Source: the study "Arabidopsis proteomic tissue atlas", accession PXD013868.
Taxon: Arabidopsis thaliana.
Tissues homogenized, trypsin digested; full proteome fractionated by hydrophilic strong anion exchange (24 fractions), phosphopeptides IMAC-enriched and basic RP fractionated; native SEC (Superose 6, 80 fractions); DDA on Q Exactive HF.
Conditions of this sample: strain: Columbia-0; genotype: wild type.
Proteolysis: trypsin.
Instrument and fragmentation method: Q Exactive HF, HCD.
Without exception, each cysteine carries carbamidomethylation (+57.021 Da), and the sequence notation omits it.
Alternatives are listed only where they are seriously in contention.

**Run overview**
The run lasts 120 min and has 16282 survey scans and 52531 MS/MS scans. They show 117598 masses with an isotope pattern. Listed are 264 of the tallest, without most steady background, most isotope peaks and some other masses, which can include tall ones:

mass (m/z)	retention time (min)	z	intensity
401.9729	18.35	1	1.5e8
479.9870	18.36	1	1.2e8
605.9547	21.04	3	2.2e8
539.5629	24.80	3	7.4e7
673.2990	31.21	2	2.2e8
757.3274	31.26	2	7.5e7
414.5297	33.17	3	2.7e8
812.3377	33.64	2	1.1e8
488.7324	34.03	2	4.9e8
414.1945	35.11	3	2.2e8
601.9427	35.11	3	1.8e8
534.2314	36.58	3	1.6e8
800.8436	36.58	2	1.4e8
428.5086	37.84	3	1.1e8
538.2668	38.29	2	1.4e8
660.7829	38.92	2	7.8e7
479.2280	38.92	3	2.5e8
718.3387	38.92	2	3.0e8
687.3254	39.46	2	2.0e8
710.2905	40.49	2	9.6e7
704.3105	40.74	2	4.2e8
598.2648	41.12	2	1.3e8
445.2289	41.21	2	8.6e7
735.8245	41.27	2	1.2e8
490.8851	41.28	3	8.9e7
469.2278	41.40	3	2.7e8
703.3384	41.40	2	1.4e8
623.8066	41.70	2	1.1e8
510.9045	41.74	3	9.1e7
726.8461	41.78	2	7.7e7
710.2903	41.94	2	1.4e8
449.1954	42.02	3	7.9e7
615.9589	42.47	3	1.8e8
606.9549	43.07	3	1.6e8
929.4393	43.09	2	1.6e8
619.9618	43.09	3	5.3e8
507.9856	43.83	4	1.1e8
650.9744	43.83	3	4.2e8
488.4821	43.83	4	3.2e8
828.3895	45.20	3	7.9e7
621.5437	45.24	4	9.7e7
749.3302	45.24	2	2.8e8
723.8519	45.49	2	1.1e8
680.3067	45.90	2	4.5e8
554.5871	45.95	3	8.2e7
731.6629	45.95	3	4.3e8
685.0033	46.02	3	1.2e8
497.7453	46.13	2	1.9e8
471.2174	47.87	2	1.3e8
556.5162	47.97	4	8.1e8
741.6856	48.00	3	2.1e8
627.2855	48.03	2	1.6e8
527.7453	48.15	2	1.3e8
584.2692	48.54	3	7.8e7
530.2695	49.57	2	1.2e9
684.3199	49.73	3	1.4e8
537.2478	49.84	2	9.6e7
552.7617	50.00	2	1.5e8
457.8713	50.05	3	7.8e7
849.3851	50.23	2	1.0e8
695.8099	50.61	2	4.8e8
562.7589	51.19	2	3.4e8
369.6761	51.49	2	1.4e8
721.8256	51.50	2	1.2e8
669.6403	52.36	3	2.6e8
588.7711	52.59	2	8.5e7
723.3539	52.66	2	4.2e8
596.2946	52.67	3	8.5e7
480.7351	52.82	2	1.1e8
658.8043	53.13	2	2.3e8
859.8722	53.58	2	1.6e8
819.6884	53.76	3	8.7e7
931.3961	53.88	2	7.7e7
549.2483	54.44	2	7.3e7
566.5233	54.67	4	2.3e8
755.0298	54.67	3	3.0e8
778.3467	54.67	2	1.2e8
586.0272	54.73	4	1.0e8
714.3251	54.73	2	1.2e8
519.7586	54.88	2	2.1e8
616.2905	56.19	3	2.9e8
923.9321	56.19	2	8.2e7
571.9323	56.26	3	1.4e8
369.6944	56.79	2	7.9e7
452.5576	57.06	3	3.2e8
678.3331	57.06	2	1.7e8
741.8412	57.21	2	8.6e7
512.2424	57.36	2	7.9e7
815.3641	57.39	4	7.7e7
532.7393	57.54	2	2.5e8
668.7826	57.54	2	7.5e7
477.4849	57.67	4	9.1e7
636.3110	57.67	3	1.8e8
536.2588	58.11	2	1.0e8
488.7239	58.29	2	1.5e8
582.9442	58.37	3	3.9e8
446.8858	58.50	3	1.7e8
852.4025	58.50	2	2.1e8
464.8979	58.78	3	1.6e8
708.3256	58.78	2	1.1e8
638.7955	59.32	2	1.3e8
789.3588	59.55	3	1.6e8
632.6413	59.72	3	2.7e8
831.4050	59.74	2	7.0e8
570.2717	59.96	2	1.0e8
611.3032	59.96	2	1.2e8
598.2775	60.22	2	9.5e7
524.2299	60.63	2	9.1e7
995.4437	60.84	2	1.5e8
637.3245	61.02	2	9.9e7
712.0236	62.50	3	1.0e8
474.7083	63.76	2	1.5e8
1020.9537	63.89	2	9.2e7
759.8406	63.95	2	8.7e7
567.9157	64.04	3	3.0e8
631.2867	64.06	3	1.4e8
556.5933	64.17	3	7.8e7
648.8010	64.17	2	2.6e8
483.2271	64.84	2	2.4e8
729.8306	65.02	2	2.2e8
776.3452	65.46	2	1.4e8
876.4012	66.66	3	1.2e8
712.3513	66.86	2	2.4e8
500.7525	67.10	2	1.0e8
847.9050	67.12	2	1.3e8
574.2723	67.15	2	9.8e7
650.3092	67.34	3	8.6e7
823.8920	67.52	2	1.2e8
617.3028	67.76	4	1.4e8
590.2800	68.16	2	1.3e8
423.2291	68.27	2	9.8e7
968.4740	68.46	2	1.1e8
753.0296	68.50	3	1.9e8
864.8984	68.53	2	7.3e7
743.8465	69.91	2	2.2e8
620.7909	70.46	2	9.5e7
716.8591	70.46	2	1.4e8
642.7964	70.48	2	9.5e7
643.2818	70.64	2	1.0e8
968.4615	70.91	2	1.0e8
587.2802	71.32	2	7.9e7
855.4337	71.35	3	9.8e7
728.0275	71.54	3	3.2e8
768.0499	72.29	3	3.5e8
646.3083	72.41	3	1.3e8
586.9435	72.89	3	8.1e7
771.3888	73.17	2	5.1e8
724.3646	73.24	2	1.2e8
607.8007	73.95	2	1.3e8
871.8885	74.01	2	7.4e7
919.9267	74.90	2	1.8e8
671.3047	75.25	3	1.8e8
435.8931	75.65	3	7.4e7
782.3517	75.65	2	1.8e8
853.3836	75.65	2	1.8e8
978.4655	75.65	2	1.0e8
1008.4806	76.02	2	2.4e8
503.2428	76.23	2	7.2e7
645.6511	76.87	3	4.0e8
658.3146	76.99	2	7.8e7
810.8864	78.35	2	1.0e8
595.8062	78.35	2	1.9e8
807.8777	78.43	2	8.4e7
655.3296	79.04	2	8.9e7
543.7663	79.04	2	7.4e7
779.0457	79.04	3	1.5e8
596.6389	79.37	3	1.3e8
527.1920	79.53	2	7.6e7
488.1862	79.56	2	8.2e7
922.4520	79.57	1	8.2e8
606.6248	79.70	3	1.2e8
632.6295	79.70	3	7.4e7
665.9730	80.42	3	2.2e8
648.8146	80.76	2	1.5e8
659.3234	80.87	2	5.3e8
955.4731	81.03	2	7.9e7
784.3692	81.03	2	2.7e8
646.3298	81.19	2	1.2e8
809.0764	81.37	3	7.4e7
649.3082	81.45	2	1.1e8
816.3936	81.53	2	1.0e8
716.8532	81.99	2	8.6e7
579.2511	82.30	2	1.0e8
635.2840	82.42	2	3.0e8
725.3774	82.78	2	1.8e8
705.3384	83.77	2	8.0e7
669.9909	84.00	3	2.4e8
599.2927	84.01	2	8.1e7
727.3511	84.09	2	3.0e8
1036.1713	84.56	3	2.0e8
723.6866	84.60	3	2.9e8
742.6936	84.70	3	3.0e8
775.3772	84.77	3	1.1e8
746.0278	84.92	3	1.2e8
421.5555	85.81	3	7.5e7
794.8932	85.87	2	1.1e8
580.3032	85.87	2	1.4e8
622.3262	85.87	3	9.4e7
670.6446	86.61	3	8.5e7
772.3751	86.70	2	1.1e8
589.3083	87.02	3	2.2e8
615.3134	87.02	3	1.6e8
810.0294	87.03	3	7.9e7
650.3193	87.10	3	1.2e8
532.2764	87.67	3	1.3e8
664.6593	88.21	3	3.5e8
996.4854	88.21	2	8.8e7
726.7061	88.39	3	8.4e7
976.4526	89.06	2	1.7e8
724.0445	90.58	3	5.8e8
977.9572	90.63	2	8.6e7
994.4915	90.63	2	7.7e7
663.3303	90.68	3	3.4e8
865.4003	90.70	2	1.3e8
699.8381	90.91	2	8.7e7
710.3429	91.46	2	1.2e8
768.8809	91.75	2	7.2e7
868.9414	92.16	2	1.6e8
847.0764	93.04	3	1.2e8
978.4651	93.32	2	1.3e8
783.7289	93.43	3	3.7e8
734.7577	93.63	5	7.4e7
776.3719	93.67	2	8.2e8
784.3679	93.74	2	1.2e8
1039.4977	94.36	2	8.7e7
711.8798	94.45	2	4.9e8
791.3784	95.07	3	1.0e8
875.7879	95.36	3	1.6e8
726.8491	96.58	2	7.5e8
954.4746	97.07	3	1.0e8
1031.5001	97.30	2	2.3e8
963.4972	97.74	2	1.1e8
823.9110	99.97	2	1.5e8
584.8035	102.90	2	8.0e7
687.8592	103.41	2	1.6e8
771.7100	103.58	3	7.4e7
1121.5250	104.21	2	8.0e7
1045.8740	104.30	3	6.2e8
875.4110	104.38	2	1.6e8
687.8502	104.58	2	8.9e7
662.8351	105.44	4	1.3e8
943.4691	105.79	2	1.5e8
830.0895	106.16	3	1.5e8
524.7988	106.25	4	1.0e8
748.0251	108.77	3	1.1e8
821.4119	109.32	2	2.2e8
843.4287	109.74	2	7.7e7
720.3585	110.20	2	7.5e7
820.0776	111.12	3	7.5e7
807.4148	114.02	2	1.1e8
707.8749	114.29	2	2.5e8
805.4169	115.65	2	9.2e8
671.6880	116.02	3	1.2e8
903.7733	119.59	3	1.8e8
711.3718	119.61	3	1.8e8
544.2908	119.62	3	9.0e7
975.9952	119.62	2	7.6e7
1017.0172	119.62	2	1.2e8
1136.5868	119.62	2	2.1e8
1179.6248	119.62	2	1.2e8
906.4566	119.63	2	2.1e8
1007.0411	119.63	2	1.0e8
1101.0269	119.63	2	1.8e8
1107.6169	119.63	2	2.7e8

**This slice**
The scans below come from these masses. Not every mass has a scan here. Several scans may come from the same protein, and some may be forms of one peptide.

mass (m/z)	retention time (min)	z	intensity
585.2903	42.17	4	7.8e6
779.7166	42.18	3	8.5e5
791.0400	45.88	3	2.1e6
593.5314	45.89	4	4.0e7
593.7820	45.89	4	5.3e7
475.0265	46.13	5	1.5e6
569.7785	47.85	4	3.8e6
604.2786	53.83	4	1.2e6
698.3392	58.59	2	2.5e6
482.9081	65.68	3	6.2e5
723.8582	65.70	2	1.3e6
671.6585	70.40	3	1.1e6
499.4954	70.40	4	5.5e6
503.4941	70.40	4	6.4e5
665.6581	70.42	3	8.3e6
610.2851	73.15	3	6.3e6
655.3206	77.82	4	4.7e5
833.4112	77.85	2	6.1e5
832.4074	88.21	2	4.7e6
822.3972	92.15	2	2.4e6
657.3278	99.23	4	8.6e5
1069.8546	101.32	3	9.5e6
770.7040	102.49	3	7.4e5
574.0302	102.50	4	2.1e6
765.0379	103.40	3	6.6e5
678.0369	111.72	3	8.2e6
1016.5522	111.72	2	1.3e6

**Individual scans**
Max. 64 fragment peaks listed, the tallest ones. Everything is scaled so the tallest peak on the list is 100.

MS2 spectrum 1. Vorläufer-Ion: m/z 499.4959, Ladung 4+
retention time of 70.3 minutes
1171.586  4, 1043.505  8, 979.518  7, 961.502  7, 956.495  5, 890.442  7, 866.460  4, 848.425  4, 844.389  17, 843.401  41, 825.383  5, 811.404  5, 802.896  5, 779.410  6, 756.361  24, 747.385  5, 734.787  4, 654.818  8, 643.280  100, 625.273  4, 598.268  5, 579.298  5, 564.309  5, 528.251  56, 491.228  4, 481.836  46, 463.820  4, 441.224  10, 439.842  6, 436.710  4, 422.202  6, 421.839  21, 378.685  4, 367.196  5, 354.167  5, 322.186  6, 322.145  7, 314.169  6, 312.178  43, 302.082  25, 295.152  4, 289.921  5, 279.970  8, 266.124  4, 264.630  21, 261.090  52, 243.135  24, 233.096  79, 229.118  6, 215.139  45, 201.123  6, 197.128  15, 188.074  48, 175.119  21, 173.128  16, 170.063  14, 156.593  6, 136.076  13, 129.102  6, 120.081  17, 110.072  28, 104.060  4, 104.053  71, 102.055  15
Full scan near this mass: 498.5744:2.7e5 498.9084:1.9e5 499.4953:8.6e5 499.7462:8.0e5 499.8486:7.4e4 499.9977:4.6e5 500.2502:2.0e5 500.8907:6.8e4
Interpreted peaks: 175.119 -> y1 | 312.178 -> y2 | 156.593 -> y2++ | 441.224 -> y3 | 528.251 -> y4 | 264.630 -> y4++ | 643.280 -> y5 | 322.145 -> y5++ | 756.361 -> y6 | 378.685 -> y6++ | 843.401 -> y7 | 422.202 -> y7++ | 956.495 -> y8 | 1043.505 -> y9 | 1171.586 -> y10 | 654.818 -> y11++ | 811.404 -> y14++ | 261.090 -> b2 | 295.152 -> y2-NH3 | 625.273 -> y5-H2O | 825.383 -> y7-H2O | 802.896 -> y14-NH3++ | 233.096 -> a2 | 173.128 -> internal SL-CO | 201.123 -> internal SL | 215.139 -> internal EL-CO | 229.118 -> internal ID | 243.135 -> internal EL | 266.124 -> internal HQ | 314.169 -> internal LEA | 322.186 -> internal ALH | 102.055 -> E immonium | 104.053 -> M immonium | 110.072 -> H immonium
Call: MELEALHQSLSIDSEHR, probability 0.99

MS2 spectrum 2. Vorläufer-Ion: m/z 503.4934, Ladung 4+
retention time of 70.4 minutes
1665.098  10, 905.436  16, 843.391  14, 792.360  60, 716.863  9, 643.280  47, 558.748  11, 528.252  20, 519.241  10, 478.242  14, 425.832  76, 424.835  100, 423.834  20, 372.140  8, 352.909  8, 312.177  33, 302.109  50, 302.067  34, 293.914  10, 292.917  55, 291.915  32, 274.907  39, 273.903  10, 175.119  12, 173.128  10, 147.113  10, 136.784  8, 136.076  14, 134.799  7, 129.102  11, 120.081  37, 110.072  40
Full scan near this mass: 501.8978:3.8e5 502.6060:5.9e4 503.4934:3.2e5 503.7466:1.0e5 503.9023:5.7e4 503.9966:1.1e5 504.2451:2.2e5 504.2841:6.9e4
Against scan 1, the neutral mass is about 15.99 Da heavier. The peaks in common include that scan's y1, y2, y4, y5 and y7.
Interpreted peaks: 175.119 -> y1 | 312.177 -> y2 | 528.252 -> y4 | 643.280 -> y5 | 843.391 -> y7 | 519.241 -> b9-H2O++ | 110.072 -> H immonium
Call: M(+15.99)ELEALHQSLSIDSEHR, probability 0.90

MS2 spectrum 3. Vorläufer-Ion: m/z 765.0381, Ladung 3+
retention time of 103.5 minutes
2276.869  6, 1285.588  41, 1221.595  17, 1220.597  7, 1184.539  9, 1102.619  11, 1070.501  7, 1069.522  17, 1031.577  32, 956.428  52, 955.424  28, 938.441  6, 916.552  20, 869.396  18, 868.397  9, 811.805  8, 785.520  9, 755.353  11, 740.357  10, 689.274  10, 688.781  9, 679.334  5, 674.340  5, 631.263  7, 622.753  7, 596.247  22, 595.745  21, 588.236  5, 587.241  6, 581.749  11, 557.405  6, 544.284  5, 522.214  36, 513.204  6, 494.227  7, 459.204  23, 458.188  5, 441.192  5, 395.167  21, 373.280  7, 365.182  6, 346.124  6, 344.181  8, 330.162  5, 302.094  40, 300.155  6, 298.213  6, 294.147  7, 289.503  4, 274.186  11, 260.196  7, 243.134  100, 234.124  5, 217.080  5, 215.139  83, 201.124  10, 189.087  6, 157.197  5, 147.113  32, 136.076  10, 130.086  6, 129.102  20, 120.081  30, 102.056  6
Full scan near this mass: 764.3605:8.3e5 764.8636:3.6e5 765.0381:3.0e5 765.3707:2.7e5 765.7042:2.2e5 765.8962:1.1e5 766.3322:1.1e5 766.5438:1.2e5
Interpreted peaks: 147.113 -> y1 | 260.196 -> y2 | 373.280 -> y3 | 557.405 -> y5 | 785.520 -> y7 | 916.552 -> y8 | 1031.577 -> y9 | 1102.619 -> y10 | 217.080 -> b2 | 522.214 -> b9++ | 595.745 -> b10++ | 631.263 -> b11++ | 688.781 -> b12++ | 811.805 -> b14++ | 129.102 -> y1-H2O | 130.086 -> y1-NH3 | 513.204 -> b9-H2O++ | 587.241 -> b10-NH3++ | 622.753 -> b11-NH3++ | 189.087 -> a2 | 298.213 -> internal IAL | 300.155 -> internal DIA | 120.081 -> F immonium | 136.076 -> Y immonium | 596.247 -> b10++ isotope
Call: DTSHYHSTNFADMDIALLLK isolated at M+1, probability 0.99

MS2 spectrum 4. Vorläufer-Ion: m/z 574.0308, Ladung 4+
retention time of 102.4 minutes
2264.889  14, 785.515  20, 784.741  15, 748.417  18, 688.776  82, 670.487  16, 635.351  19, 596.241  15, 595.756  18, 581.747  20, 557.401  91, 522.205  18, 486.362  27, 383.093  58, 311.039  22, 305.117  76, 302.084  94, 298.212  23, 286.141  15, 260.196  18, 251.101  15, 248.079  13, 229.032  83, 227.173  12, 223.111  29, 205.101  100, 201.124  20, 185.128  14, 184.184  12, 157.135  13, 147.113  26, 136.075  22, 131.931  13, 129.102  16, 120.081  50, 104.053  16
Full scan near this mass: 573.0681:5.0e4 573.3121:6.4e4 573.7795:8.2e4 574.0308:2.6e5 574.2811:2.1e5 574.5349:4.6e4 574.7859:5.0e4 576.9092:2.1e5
Interpreted peaks: 147.113 -> y1 | 260.196 -> y2 | 486.362 -> y4 | 557.401 -> y5 | 670.487 -> y6 | 785.515 -> y7 | 522.205 -> b9++ | 595.756 -> b10++ | 688.776 -> b12++ | 129.102 -> y1-H2O | 298.212 -> internal IAL | 104.053 -> M immonium | 120.081 -> F immonium | 136.075 -> Y immonium
Call: DTSHYHSTNFADMDIALLLK isolated at M+1, probability 0.90

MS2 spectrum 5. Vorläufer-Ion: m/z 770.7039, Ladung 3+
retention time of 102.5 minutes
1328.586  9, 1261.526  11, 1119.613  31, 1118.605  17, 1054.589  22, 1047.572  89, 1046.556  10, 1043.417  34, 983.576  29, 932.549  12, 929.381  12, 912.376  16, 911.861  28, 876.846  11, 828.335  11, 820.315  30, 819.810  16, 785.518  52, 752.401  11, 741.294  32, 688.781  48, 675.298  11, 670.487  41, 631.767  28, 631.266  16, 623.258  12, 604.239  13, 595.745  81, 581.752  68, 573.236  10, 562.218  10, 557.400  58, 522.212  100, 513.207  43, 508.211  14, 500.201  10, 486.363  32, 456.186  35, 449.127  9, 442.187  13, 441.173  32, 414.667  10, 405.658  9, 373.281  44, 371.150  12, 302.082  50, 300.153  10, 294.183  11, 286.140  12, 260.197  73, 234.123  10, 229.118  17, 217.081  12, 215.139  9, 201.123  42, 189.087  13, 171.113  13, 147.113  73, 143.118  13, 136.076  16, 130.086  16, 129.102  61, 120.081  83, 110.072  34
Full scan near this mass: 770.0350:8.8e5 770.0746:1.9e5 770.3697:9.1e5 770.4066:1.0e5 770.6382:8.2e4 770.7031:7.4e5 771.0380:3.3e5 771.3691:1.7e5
Interpreted peaks: 147.113 -> y1 | 260.197 -> y2 | 373.281 -> y3 | 486.363 -> y4 | 557.400 -> y5 | 670.487 -> y6 | 785.518 -> y7 | 932.549 -> y8 | 1047.572 -> y9 | 1118.605 -> y10 | 217.081 -> b2 | 441.173 -> b4 | 604.239 -> b5 | 741.294 -> b6 | 371.150 -> b6++ | 828.335 -> b7 | 414.667 -> b7++ | 929.381 -> b8 | 1043.417 -> b9 | 522.212 -> b9++ | 595.745 -> b10++ | 1261.526 -> b11 | 631.266 -> b11++ | 688.781 -> b12++ | 819.810 -> b14++ | 911.861 -> b16++ | 129.102 -> y1-H2O | 130.086 -> y1-NH3 | 983.576 -> y9-CH4SO | 405.658 -> b7-H2O++ | 456.186 -> b8-H2O++ | 513.207 -> b9-H2O++ | 189.087 -> a2 | 201.123 -> internal DI-CO | 229.118 -> internal DI | 300.153 -> internal DIA | 110.072 -> H immonium | 120.081 -> F immonium | 136.076 -> Y immonium | 631.767 -> b11++ isotope | 820.315 -> b14++ isotope | 1119.613 -> y10 isotope
Call: DTSHYHSTNFADM(+15.99)DIALLLK isolated at M+2, probability 0.99

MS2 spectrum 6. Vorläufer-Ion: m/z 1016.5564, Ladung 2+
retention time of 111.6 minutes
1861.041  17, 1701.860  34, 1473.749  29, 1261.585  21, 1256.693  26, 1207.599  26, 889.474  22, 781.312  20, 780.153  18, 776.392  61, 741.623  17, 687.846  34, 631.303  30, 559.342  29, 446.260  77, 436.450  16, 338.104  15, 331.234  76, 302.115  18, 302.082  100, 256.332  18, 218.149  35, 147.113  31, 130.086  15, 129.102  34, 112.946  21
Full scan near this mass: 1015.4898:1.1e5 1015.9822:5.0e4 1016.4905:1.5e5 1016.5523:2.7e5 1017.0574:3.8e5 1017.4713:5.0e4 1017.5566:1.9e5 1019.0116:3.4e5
Interpreted peaks: 147.113 -> y1 | 218.149 -> y2 | 331.234 -> y3 | 446.260 -> y4 | 559.342 -> y5 | 1256.693 -> y11 | 776.392 -> b6 | 889.474 -> b7 | 631.303 -> b10++ | 687.846 -> b11++ | 1473.749 -> b12 | 1701.860 -> b14 | 129.102 -> y1-H2O | 130.086 -> y1-NH3
Call: RVEIYDLEENLVIDLAK, probability 0.99

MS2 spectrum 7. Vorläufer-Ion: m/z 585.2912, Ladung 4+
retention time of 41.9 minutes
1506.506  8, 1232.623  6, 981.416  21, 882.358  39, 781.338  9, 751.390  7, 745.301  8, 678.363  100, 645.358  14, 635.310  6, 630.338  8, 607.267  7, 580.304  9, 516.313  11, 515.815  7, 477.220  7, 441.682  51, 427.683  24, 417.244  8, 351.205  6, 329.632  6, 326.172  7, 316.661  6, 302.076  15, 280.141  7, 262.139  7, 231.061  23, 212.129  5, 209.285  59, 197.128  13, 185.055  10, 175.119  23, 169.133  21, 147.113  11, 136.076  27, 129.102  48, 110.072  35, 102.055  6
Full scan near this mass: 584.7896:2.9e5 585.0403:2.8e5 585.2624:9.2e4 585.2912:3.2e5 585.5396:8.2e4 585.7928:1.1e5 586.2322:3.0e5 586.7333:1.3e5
Interpreted peaks: 175.119 -> y1 | 417.244 -> y3 | 516.313 -> y4 | 645.358 -> y5 | 580.304 -> y9++ | 678.363 -> y11++ | 231.061 -> b2 | 745.301 -> b7 | 882.358 -> b8 | 441.682 -> b8++ | 981.416 -> b9 | 169.133 -> internal VP-CO | 197.128 -> internal VP | 326.172 -> internal PVE | 102.055 -> E immonium | 110.072 -> H immonium
Call: DDAEKADHVPVEEQKEVIER isolated at M+2, probability 0.90

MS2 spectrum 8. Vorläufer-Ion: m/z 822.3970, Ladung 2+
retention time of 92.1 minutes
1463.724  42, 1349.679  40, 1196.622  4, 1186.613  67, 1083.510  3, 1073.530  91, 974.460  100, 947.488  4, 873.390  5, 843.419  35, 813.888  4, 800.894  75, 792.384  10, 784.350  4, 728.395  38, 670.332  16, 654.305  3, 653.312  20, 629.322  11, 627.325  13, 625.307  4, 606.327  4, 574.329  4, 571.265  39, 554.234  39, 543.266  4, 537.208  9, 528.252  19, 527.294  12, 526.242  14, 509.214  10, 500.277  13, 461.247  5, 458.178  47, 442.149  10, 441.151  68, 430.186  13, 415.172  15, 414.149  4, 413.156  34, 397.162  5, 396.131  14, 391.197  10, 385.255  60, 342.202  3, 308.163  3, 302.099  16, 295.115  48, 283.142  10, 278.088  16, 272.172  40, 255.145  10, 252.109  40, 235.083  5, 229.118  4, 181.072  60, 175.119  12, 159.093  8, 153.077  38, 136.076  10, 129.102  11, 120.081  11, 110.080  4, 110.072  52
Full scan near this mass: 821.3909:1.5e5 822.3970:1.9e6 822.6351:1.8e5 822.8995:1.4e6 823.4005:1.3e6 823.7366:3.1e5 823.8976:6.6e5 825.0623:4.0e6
Interpreted peaks: 175.119 -> y1 | 272.172 -> y2 | 385.255 -> y3 | 500.277 -> y4 | 629.322 -> y5 | 728.395 -> y6 | 843.419 -> y7 | 974.460 -> y8 | 1073.530 -> y9 | 1186.613 -> y10 | 1349.679 -> y11 | 1463.724 -> y12 | 181.072 -> b1 | 295.115 -> b2 | 458.178 -> b3 | 571.265 -> b4 | 670.332 -> b5 | 255.145 -> y2-NH3 | 278.088 -> b2-NH3 | 441.151 -> b3-NH3 | 554.234 -> b4-NH3 | 784.350 -> b6-NH3 | 153.077 -> a1 | 430.186 -> a3 | 543.266 -> a4 | 813.888 -> parent-NH3++ | 229.118 -> internal VE | 391.197 -> internal NYL | 110.072 -> H immonium | 136.076 -> Y immonium
Call: (+43.01)-HNYLVMDVEDIPR, probability 0.90

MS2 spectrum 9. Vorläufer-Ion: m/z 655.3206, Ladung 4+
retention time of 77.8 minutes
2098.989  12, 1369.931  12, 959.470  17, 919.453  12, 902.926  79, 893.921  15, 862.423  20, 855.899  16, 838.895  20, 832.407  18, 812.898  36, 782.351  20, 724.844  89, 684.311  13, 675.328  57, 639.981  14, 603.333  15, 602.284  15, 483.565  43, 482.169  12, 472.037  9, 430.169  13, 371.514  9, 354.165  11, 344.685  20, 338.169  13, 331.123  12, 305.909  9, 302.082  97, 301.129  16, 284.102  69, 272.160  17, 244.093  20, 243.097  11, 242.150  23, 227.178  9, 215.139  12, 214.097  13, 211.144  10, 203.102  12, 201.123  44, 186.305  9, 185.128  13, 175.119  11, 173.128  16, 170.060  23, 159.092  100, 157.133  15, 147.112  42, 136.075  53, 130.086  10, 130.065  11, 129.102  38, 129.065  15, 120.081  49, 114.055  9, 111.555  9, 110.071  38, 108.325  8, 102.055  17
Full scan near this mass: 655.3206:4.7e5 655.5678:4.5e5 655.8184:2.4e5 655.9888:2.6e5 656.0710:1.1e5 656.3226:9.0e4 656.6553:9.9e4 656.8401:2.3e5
Interpreted peaks: 147.112 -> y1 | 675.328 -> y7 | 338.169 -> y7++ | 724.844 -> y14++ | 483.565 -> y14+++ | 782.351 -> y15++ | 838.895 -> y16++ | 902.926 -> y18++ | 602.284 -> y18+++ | 959.470 -> y19++ | 639.981 -> y19+++ | 301.129 -> b2 | 430.169 -> b3 | 129.102 -> y1-H2O | 130.086 -> y1-NH3 | 893.921 -> y18-H2O++ | 284.102 -> b2-NH3 | 129.065 -> internal GA | 157.133 -> internal LA-CO | 173.128 -> internal SL-CO | 185.128 -> internal LA | 201.123 -> internal SL | 242.150 -> internal ALG | 244.093 -> internal NE | 272.160 -> internal SLA | 331.123 -> internal NES | 102.055 -> E immonium | 110.071 -> H immonium | 159.092 -> W immonium
Call: WNESLALGAIDPHDSLSHPTGASDK, probability 0.90

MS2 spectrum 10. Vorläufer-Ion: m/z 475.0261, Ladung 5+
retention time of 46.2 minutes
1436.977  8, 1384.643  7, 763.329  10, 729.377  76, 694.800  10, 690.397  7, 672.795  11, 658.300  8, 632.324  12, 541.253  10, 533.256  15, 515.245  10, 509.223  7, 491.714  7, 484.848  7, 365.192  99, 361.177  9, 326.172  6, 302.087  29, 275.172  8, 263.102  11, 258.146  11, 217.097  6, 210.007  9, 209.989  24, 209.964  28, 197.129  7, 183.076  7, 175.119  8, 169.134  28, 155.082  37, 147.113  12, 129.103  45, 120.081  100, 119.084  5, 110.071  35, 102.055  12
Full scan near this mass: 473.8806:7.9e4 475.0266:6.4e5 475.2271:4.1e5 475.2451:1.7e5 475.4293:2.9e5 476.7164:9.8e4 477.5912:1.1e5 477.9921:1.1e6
Interpreted peaks: 147.113 -> y1 | 275.172 -> y2 | 533.256 -> y4 | 632.324 -> y5 | 729.377 -> y6 | 365.192 -> y6++ | 129.103 -> y1-H2O | 258.146 -> y2-NH3 | 515.245 -> y4-H2O | 183.076 -> b2-H2O | 694.800 -> b13-H2O++ | 763.329 -> b14-H2O++ | 102.055 -> a1 | 169.134 -> internal VP-CO | 197.129 -> internal VP | 263.102 -> internal FD | 326.172 -> internal PVE | 110.071 -> H immonium | 120.081 -> F immonium
Call: EAFDAKDDAEKADHVPVEEQK, probability 0.90

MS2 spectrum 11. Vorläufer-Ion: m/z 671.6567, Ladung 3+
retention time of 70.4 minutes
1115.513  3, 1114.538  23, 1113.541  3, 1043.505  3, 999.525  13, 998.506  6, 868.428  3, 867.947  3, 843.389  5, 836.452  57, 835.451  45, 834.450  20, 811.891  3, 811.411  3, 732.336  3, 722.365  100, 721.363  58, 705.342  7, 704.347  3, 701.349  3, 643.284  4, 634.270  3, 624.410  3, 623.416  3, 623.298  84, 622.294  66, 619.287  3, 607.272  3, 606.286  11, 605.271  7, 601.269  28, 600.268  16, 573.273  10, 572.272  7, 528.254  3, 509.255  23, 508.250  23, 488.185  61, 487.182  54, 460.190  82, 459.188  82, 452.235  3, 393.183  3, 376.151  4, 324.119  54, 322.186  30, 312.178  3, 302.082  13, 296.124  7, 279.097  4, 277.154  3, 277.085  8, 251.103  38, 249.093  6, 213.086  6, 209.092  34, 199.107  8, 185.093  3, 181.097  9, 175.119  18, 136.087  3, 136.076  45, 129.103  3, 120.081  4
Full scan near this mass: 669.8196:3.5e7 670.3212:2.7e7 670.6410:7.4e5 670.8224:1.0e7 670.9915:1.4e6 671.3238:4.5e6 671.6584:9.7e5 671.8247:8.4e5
Interpreted peaks: 175.119 -> y1 | 312.178 -> y2 | 528.254 -> y4 | 643.284 -> y5 | 843.389 -> y7 | 1043.505 -> y9 | 811.411 -> y14++ | 867.947 -> y15++ | 277.085 -> b2 | 213.086 -> b2-CH4SO | 619.287 -> b11-H2O++ | 249.093 -> a2
Call: M(+15.99)ELEALHQSLSIDSEHR isolated at M+2, probability 0.45

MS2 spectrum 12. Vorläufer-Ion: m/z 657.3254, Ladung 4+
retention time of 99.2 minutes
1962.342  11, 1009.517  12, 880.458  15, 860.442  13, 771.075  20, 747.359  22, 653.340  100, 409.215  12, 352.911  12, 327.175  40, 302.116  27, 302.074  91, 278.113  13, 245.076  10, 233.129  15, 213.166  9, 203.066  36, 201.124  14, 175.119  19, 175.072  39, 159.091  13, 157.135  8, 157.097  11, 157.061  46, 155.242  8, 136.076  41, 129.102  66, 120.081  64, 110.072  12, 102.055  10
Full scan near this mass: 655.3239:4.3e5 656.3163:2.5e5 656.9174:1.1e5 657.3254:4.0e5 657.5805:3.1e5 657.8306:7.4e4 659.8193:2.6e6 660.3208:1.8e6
Interpreted peaks: 175.119 -> y1 | 409.215 -> y3 | 653.340 -> y5 | 327.175 -> y5++ | 880.458 -> y7 | 1009.517 -> y8 | 203.066 -> b2 | 175.072 -> a2 | 102.055 -> E immonium | 120.081 -> F immonium | 136.076 -> Y immonium | 159.091 -> W immonium
Call: SDNPYDAADKWLLKENLPFAYR, probability 0.90

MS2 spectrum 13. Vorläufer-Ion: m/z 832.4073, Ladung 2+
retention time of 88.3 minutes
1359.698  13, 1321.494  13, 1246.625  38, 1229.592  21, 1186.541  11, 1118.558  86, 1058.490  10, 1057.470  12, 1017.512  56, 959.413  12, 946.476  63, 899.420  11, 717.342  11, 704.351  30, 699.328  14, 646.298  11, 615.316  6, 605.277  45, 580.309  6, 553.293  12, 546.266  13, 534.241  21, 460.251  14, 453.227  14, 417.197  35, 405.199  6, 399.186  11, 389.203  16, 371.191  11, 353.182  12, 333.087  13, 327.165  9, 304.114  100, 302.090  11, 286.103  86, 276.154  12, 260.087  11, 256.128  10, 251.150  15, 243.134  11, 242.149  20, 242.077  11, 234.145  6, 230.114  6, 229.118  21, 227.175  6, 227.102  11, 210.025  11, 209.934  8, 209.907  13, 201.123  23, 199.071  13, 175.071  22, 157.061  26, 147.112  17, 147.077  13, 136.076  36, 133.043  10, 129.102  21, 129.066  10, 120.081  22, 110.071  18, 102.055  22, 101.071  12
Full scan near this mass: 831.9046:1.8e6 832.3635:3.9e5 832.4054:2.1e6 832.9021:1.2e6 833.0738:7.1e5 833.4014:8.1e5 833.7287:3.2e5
Interpreted peaks: 147.112 -> y1 | 276.154 -> y2 | 405.199 -> y3 | 534.241 -> y4 | 605.277 -> y5 | 704.351 -> y6 | 946.476 -> y8 | 1017.512 -> y9 | 1118.558 -> y10 | 1246.625 -> y11 | 1359.698 -> y12 | 175.071 -> b2 | 304.114 -> b3 | 417.197 -> b4 | 646.298 -> b6 | 717.342 -> b7 | 129.102 -> y1-H2O | 1229.592 -> y11-NH3 | 157.061 -> b2-H2O | 286.103 -> b3-H2O | 399.186 -> b4-H2O | 699.328 -> b7-H2O | 147.077 -> a2 | 389.203 -> a4 | 201.123 -> internal EV-CO | 229.118 -> internal EV | 230.114 -> internal QT | 242.149 -> internal LQ | 243.134 -> internal EL | 353.182 -> internal ELQ-H2O | 371.191 -> internal ELQ | 101.071 -> Q immonium | 102.055 -> E immonium
Call: SSELQTAIEVAEEEK isolated at M+1, probability 0.99

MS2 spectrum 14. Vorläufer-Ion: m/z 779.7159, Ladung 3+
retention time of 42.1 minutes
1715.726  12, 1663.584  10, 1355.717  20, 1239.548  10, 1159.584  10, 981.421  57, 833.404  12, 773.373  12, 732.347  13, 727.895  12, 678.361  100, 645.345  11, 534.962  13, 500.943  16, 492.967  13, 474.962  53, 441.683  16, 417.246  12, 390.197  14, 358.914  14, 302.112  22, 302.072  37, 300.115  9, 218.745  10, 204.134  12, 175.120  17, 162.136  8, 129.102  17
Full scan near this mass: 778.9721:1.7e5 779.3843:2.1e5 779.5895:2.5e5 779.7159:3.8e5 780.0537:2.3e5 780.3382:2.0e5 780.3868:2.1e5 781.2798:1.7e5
Interpreted peaks: 175.120 -> y1 | 417.246 -> y3 | 1159.584 -> y9 | 1355.717 -> y11 | 678.361 -> y11++ | 727.895 -> y12++ | 441.683 -> b8++ | 981.421 -> b9 | 773.373 -> parent-H2O+++
Call: DDAEKADHVPVEEQKEVIER isolated at M+1, probability 0.90

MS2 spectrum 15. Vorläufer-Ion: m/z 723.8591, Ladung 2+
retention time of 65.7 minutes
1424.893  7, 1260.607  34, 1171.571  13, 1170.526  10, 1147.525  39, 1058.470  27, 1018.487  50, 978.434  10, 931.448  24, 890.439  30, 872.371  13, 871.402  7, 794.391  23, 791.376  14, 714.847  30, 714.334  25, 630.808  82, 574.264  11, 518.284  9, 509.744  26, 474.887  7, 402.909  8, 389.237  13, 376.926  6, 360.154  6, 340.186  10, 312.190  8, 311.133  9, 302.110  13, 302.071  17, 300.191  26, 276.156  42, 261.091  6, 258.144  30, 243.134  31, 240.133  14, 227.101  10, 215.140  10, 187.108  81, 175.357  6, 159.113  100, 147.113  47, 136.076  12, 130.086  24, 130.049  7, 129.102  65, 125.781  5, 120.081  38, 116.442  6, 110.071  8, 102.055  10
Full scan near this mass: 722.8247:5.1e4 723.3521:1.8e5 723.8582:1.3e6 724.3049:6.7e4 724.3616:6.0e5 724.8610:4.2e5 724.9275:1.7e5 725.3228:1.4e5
Interpreted peaks: 147.113 -> y1 | 276.156 -> y2 | 389.237 -> y3 | 518.284 -> y4 | 794.391 -> y6 | 931.448 -> y7 | 1018.487 -> y8 | 509.744 -> y8++ | 1147.525 -> y9 | 574.264 -> y9++ | 1260.607 -> y10 | 630.808 -> y10++ | 187.108 -> b2 | 300.191 -> b3 | 1058.470 -> b9 | 1171.571 -> b10 | 129.102 -> y1-H2O | 130.086 -> y1-NH3 | 258.144 -> y2-H2O | 159.113 -> a2 | 714.847 -> parent-H2O++ | 215.140 -> internal LE-CO | 243.134 -> internal LE | 102.055 -> E immonium | 110.071 -> H immonium | 120.081 -> F immonium
Call: SVLESHFEELEK, probability 0.99

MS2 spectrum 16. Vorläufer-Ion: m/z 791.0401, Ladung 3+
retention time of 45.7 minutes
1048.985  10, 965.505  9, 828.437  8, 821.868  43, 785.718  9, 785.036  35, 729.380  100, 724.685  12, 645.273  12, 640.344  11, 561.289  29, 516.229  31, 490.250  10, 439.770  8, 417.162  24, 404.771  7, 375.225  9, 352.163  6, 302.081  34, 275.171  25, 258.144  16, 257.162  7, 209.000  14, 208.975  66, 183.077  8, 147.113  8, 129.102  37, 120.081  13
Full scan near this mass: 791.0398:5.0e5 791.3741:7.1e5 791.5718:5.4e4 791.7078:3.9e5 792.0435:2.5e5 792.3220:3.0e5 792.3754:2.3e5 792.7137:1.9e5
The same neutral mass as scan 10, in a different charge state and at about the same time. Shared peaks include scan 10's y1, y2 and y6.
Interpreted peaks: 147.113 -> y1 | 275.171 -> y2 | 729.380 -> y6 | 828.437 -> y7 | 965.505 -> y8 | 640.344 -> y11++ | 821.868 -> b15++ | 1048.985 -> b19++ | 129.102 -> y1-H2O | 257.162 -> y2-H2O | 258.144 -> y2-NH3 | 516.229 -> y4-NH3 | 183.077 -> b2-H2O | 785.036 -> parent-H2O+++ | 352.163 -> internal DHV | 120.081 -> F immonium
Call: EAFDAKDDAEKADHVPVEEQK, probability 0.90

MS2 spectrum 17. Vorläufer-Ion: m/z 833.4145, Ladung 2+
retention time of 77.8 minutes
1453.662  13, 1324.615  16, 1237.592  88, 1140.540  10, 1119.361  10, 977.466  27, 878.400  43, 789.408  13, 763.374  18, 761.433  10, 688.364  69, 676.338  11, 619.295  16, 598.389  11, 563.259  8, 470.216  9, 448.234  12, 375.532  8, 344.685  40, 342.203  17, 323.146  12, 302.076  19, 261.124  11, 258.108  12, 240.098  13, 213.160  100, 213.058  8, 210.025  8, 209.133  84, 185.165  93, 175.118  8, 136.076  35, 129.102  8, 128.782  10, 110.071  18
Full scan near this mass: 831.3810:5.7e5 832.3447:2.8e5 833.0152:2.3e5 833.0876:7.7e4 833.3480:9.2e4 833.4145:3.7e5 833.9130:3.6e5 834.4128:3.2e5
Interpreted peaks: 175.118 -> y1 | 448.234 -> y3 | 563.259 -> y4 | 676.338 -> y5 | 763.374 -> y6 | 878.400 -> y7 | 977.466 -> y8 | 1140.540 -> y9 | 1237.592 -> y10 | 619.295 -> y10++ | 1324.615 -> y11 | 1453.662 -> y12 | 213.160 -> b2 | 342.203 -> b3 | 185.165 -> a2 | 261.124 -> internal PY | 136.076 -> Y immonium
Call: LVESPYVDSIDW(+15.99)AR, probability 0.75

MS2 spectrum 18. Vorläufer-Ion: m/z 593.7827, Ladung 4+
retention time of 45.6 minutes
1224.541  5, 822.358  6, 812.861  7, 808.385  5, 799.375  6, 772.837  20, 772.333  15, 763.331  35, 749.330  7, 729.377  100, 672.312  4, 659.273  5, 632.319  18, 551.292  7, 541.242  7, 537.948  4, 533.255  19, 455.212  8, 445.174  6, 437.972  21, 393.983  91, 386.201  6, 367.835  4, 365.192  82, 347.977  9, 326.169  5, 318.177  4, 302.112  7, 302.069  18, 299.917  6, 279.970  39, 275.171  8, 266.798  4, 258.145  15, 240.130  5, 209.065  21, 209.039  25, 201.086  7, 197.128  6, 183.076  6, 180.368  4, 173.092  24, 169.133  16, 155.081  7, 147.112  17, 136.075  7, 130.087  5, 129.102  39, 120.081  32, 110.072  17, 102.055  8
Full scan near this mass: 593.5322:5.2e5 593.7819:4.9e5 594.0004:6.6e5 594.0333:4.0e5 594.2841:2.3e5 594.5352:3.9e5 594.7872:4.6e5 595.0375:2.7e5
Interpreted peaks: 147.112 -> y1 | 275.171 -> y2 | 533.255 -> y4 | 632.319 -> y5 | 729.377 -> y6 | 365.192 -> y6++ | 201.086 -> b2 | 772.333 -> b14++ | 129.102 -> y1-H2O | 130.087 -> y1-NH3 | 258.145 -> y2-NH3 | 386.201 -> y3-H2O | 183.076 -> b2-H2O | 445.174 -> b4-H2O | 763.331 -> b14-H2O++ | 812.861 -> b15-H2O++ | 102.055 -> a1 | 173.092 -> a2 | 169.133 -> internal VP-CO | 197.128 -> internal VP | 326.169 -> internal PVE | 455.212 -> internal PVEE | 110.072 -> H immonium | 120.081 -> F immonium | 772.837 -> b14++ isotope
Call: EAFDAKDDAEKADHVPVEEQK isolated at M+1, probability 0.90

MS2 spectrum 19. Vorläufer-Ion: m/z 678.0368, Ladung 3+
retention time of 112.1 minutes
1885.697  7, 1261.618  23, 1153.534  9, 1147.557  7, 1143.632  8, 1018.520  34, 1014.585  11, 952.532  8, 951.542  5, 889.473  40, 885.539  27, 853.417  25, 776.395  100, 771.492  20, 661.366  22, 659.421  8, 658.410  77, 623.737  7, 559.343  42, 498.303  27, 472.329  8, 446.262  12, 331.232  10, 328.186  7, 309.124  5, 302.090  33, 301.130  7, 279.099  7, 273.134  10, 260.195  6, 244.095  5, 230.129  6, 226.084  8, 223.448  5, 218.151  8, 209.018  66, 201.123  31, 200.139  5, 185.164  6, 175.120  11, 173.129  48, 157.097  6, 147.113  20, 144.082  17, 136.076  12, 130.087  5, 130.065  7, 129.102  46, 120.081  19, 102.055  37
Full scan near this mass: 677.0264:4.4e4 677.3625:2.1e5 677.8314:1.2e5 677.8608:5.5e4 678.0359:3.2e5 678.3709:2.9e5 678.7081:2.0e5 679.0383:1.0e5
The same neutral mass as scan 6, at another charge and at about the same time. Recurring here: scan 6's b6, b7, y1, y2, y3, y4 and y5.
Interpreted peaks: 147.113 -> y1 | 218.151 -> y2 | 331.232 -> y3 | 446.262 -> y4 | 559.343 -> y5 | 658.410 -> y6 | 771.492 -> y7 | 885.539 -> y8 | 1014.585 -> y9 | 1143.632 -> y10 | 498.303 -> b4 | 661.366 -> b5 | 776.395 -> b6 | 889.473 -> b7 | 1018.520 -> b8 | 1147.557 -> b9 | 1261.618 -> b10 | 129.102 -> y1-H2O | 130.087 -> y1-NH3 | 200.139 -> y2-H2O | 201.123 -> y2-NH3 | 120.081 -> b2-NH3++ | 279.099 -> internal YD | 328.186 -> internal VID | 102.055 -> E immonium | 136.076 -> Y immonium
Call: RVEIYDLEENLVIDLAK, probability 0.99

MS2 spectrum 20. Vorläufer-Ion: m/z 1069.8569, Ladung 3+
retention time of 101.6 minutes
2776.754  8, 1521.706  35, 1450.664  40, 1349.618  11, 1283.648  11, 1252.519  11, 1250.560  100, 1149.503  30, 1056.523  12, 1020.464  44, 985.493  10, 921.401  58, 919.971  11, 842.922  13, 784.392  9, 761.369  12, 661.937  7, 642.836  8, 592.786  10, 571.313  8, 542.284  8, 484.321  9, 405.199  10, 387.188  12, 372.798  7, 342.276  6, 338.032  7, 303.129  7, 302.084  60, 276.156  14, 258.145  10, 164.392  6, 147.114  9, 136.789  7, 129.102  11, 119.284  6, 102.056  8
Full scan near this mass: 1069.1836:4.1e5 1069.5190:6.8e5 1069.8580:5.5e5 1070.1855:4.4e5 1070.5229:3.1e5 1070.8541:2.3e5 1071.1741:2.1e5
Interpreted peaks: 147.114 -> y1 | 276.156 -> y2 | 405.199 -> y3 | 761.369 -> y6 | 921.401 -> y7 | 1020.464 -> y8 | 1149.503 -> y9 | 1250.560 -> y10 | 1349.618 -> y11 | 1450.664 -> y12 | 1521.706 -> y13 | 258.145 -> b2 | 387.188 -> b3 | 571.313 -> b5 | 592.786 -> b11++ | 1283.648 -> b12 | 842.922 -> b16++ | 129.102 -> y1-H2O | 784.392 -> b15-H2O++ | 919.971 -> b18-H2O++ | 102.056 -> a1 | 303.129 -> internal TSN
Call: EKEALEANVAEVTSNVATVTEVCNELEEK isolated at M+2, probability 0.99

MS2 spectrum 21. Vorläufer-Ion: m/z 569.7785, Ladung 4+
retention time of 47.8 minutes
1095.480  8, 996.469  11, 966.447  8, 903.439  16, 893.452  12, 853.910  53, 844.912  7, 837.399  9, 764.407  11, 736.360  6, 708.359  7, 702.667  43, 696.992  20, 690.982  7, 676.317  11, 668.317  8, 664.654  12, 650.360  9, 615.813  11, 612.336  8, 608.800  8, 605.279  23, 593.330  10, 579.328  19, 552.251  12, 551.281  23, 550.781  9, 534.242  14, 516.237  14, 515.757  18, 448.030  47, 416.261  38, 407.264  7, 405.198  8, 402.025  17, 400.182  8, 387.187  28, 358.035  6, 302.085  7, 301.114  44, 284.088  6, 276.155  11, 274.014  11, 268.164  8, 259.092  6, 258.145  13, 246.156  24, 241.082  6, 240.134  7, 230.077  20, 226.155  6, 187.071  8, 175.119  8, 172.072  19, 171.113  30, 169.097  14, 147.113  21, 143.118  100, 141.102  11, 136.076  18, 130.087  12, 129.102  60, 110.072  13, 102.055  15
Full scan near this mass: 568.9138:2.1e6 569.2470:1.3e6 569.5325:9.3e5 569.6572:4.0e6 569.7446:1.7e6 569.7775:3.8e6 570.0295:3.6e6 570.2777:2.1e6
Interpreted peaks: 147.113 -> y1 | 407.264 -> y3 | 593.330 -> y5 | 708.359 -> y6 | 837.399 -> y7 | 966.447 -> y8 | 1095.480 -> y9 | 853.910 -> y14++ | 903.439 -> y15++ | 996.469 -> y17++ | 664.654 -> y17+++ | 702.667 -> y18+++ | 171.113 -> b2 | 129.102 -> y1-H2O | 130.087 -> y1-NH3 | 844.912 -> y14-H2O++ | 143.118 -> a2 | 301.114 -> internal NGE | 387.187 -> internal KEE | 400.182 -> internal VNGE | 612.336 -> internal PKEEK | 102.055 -> E immonium
Call: AVNGEVPKEEKEEEDGEFIK, probability 0.99

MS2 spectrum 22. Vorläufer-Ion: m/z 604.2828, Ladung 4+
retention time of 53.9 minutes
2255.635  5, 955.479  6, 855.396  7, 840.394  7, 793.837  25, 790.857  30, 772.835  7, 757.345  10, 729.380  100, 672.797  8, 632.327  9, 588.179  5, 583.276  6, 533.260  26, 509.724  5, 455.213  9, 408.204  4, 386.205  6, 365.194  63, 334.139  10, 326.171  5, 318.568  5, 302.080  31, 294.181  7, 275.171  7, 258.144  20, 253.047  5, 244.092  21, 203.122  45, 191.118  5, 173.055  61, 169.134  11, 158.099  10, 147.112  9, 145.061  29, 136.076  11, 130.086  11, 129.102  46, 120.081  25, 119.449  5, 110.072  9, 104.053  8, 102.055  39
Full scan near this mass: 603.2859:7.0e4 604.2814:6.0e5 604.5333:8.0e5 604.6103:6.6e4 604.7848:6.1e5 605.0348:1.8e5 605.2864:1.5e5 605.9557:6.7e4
Interpreted peaks: 147.112 -> y1 | 275.171 -> y2 | 533.260 -> y4 | 632.327 -> y5 | 729.380 -> y6 | 365.194 -> y6++ | 855.396 -> y15++ | 173.055 -> b1 | 244.092 -> b2 | 793.837 -> b14++ | 129.102 -> y1-H2O | 130.086 -> y1-NH3 | 258.144 -> y2-NH3 | 386.205 -> y3-H2O | 145.061 -> a1 | 326.171 -> internal PVE | 334.139 -> internal AFD | 455.213 -> internal PVEE | 583.276 -> internal PVEEQ | 102.055 -> E immonium | 110.072 -> H immonium | 120.081 -> F immonium
Call: (+43.01)-EAFDAKDDAEKADHVPVEEQK, probability 0.40

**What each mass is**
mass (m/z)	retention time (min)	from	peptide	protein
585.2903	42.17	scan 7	DDAEKADHVPVEEQKEVIER isolated at M+2	PICC
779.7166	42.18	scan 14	DDAEKADHVPVEEQKEVIER isolated at M+1	PICC
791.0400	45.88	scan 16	EAFDAKDDAEKADHVPVEEQK	PICC
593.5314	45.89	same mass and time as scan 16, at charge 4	EAFDAKDDAEKADHVPVEEQK	PICC
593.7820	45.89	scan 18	EAFDAKDDAEKADHVPVEEQK isolated at M+1	PICC
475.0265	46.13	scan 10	EAFDAKDDAEKADHVPVEEQK	PICC
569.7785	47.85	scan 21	AVNGEVPKEEKEEEDGEFIK	PICC
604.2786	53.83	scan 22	(+43.01)-EAFDAKDDAEKADHVPVEEQK (only a guess)	PICC, if the peptide is right
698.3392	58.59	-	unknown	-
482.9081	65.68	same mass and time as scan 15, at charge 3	SVLESHFEELEK	PICC
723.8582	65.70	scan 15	SVLESHFEELEK	PICC
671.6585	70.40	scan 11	M(+15.99)ELEALHQSLSIDSEHR isolated at M+2 (only a guess)	PICC, if the peptide is right
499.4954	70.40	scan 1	MELEALHQSLSIDSEHR	PICC
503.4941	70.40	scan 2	M(+15.99)ELEALHQSLSIDSEHR	PICC
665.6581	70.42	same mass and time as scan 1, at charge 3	MELEALHQSLSIDSEHR	PICC
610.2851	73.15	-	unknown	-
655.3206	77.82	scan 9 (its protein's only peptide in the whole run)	WNESLALGAIDPHDSLSHPTGASDK	TBCC domain-containing protein 1 (A0A7G2ED75) (rests on one peptide)
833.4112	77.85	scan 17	LVESPYVDSIDW(+15.99)AR (uncertain)	PGL3, if the peptide is right
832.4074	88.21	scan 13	SSELQTAIEVAEEEK isolated at M+1	PICC
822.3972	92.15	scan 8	(+43.01)-HNYLVMDVEDIPR	ALS
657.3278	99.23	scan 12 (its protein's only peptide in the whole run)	SDNPYDAADKWLLKENLPFAYR	hypothetical protein (A0A7G2EML3) (rests on one peptide)
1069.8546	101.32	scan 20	EKEALEANVAEVTSNVATVTEVCNELEEK isolated at M+2	PICC
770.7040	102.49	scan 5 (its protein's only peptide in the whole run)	DTSHYHSTNFADM(+15.99)DIALLLK isolated at M+2	hypothetical protein (A0A7G2EML3) (rests on one peptide)
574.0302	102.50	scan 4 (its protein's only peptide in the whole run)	DTSHYHSTNFADMDIALLLK isolated at M+1	hypothetical protein (A0A7G2EML3) (rests on one peptide)
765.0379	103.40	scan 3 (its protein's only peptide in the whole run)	DTSHYHSTNFADMDIALLLK isolated at M+1	hypothetical protein (A0A7G2EML3) (rests on one peptide)
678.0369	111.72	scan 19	RVEIYDLEENLVIDLAK	PGL3
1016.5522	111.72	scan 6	RVEIYDLEENLVIDLAK	PGL3

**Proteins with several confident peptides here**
- Scans 1, 2, 7, 10, 13, 14, 15, 16, 18, 20 and 21: 7 peptides of Early endosome antigen (PICC, F4ISU2). These scans cover residues 31-50, 54-79, 397-425, 538-552, 791-807 and 1128-1139 of its 1333 residues. Scans 11 and 22 may belong here too.
- Scans 3, 4, 5 and 12: 2 peptides of hypothetical protein (AT9943_LOCUS11431, A0A7G2EML3). These scans cover residues 443-464 and 571-590 of its 788 residues.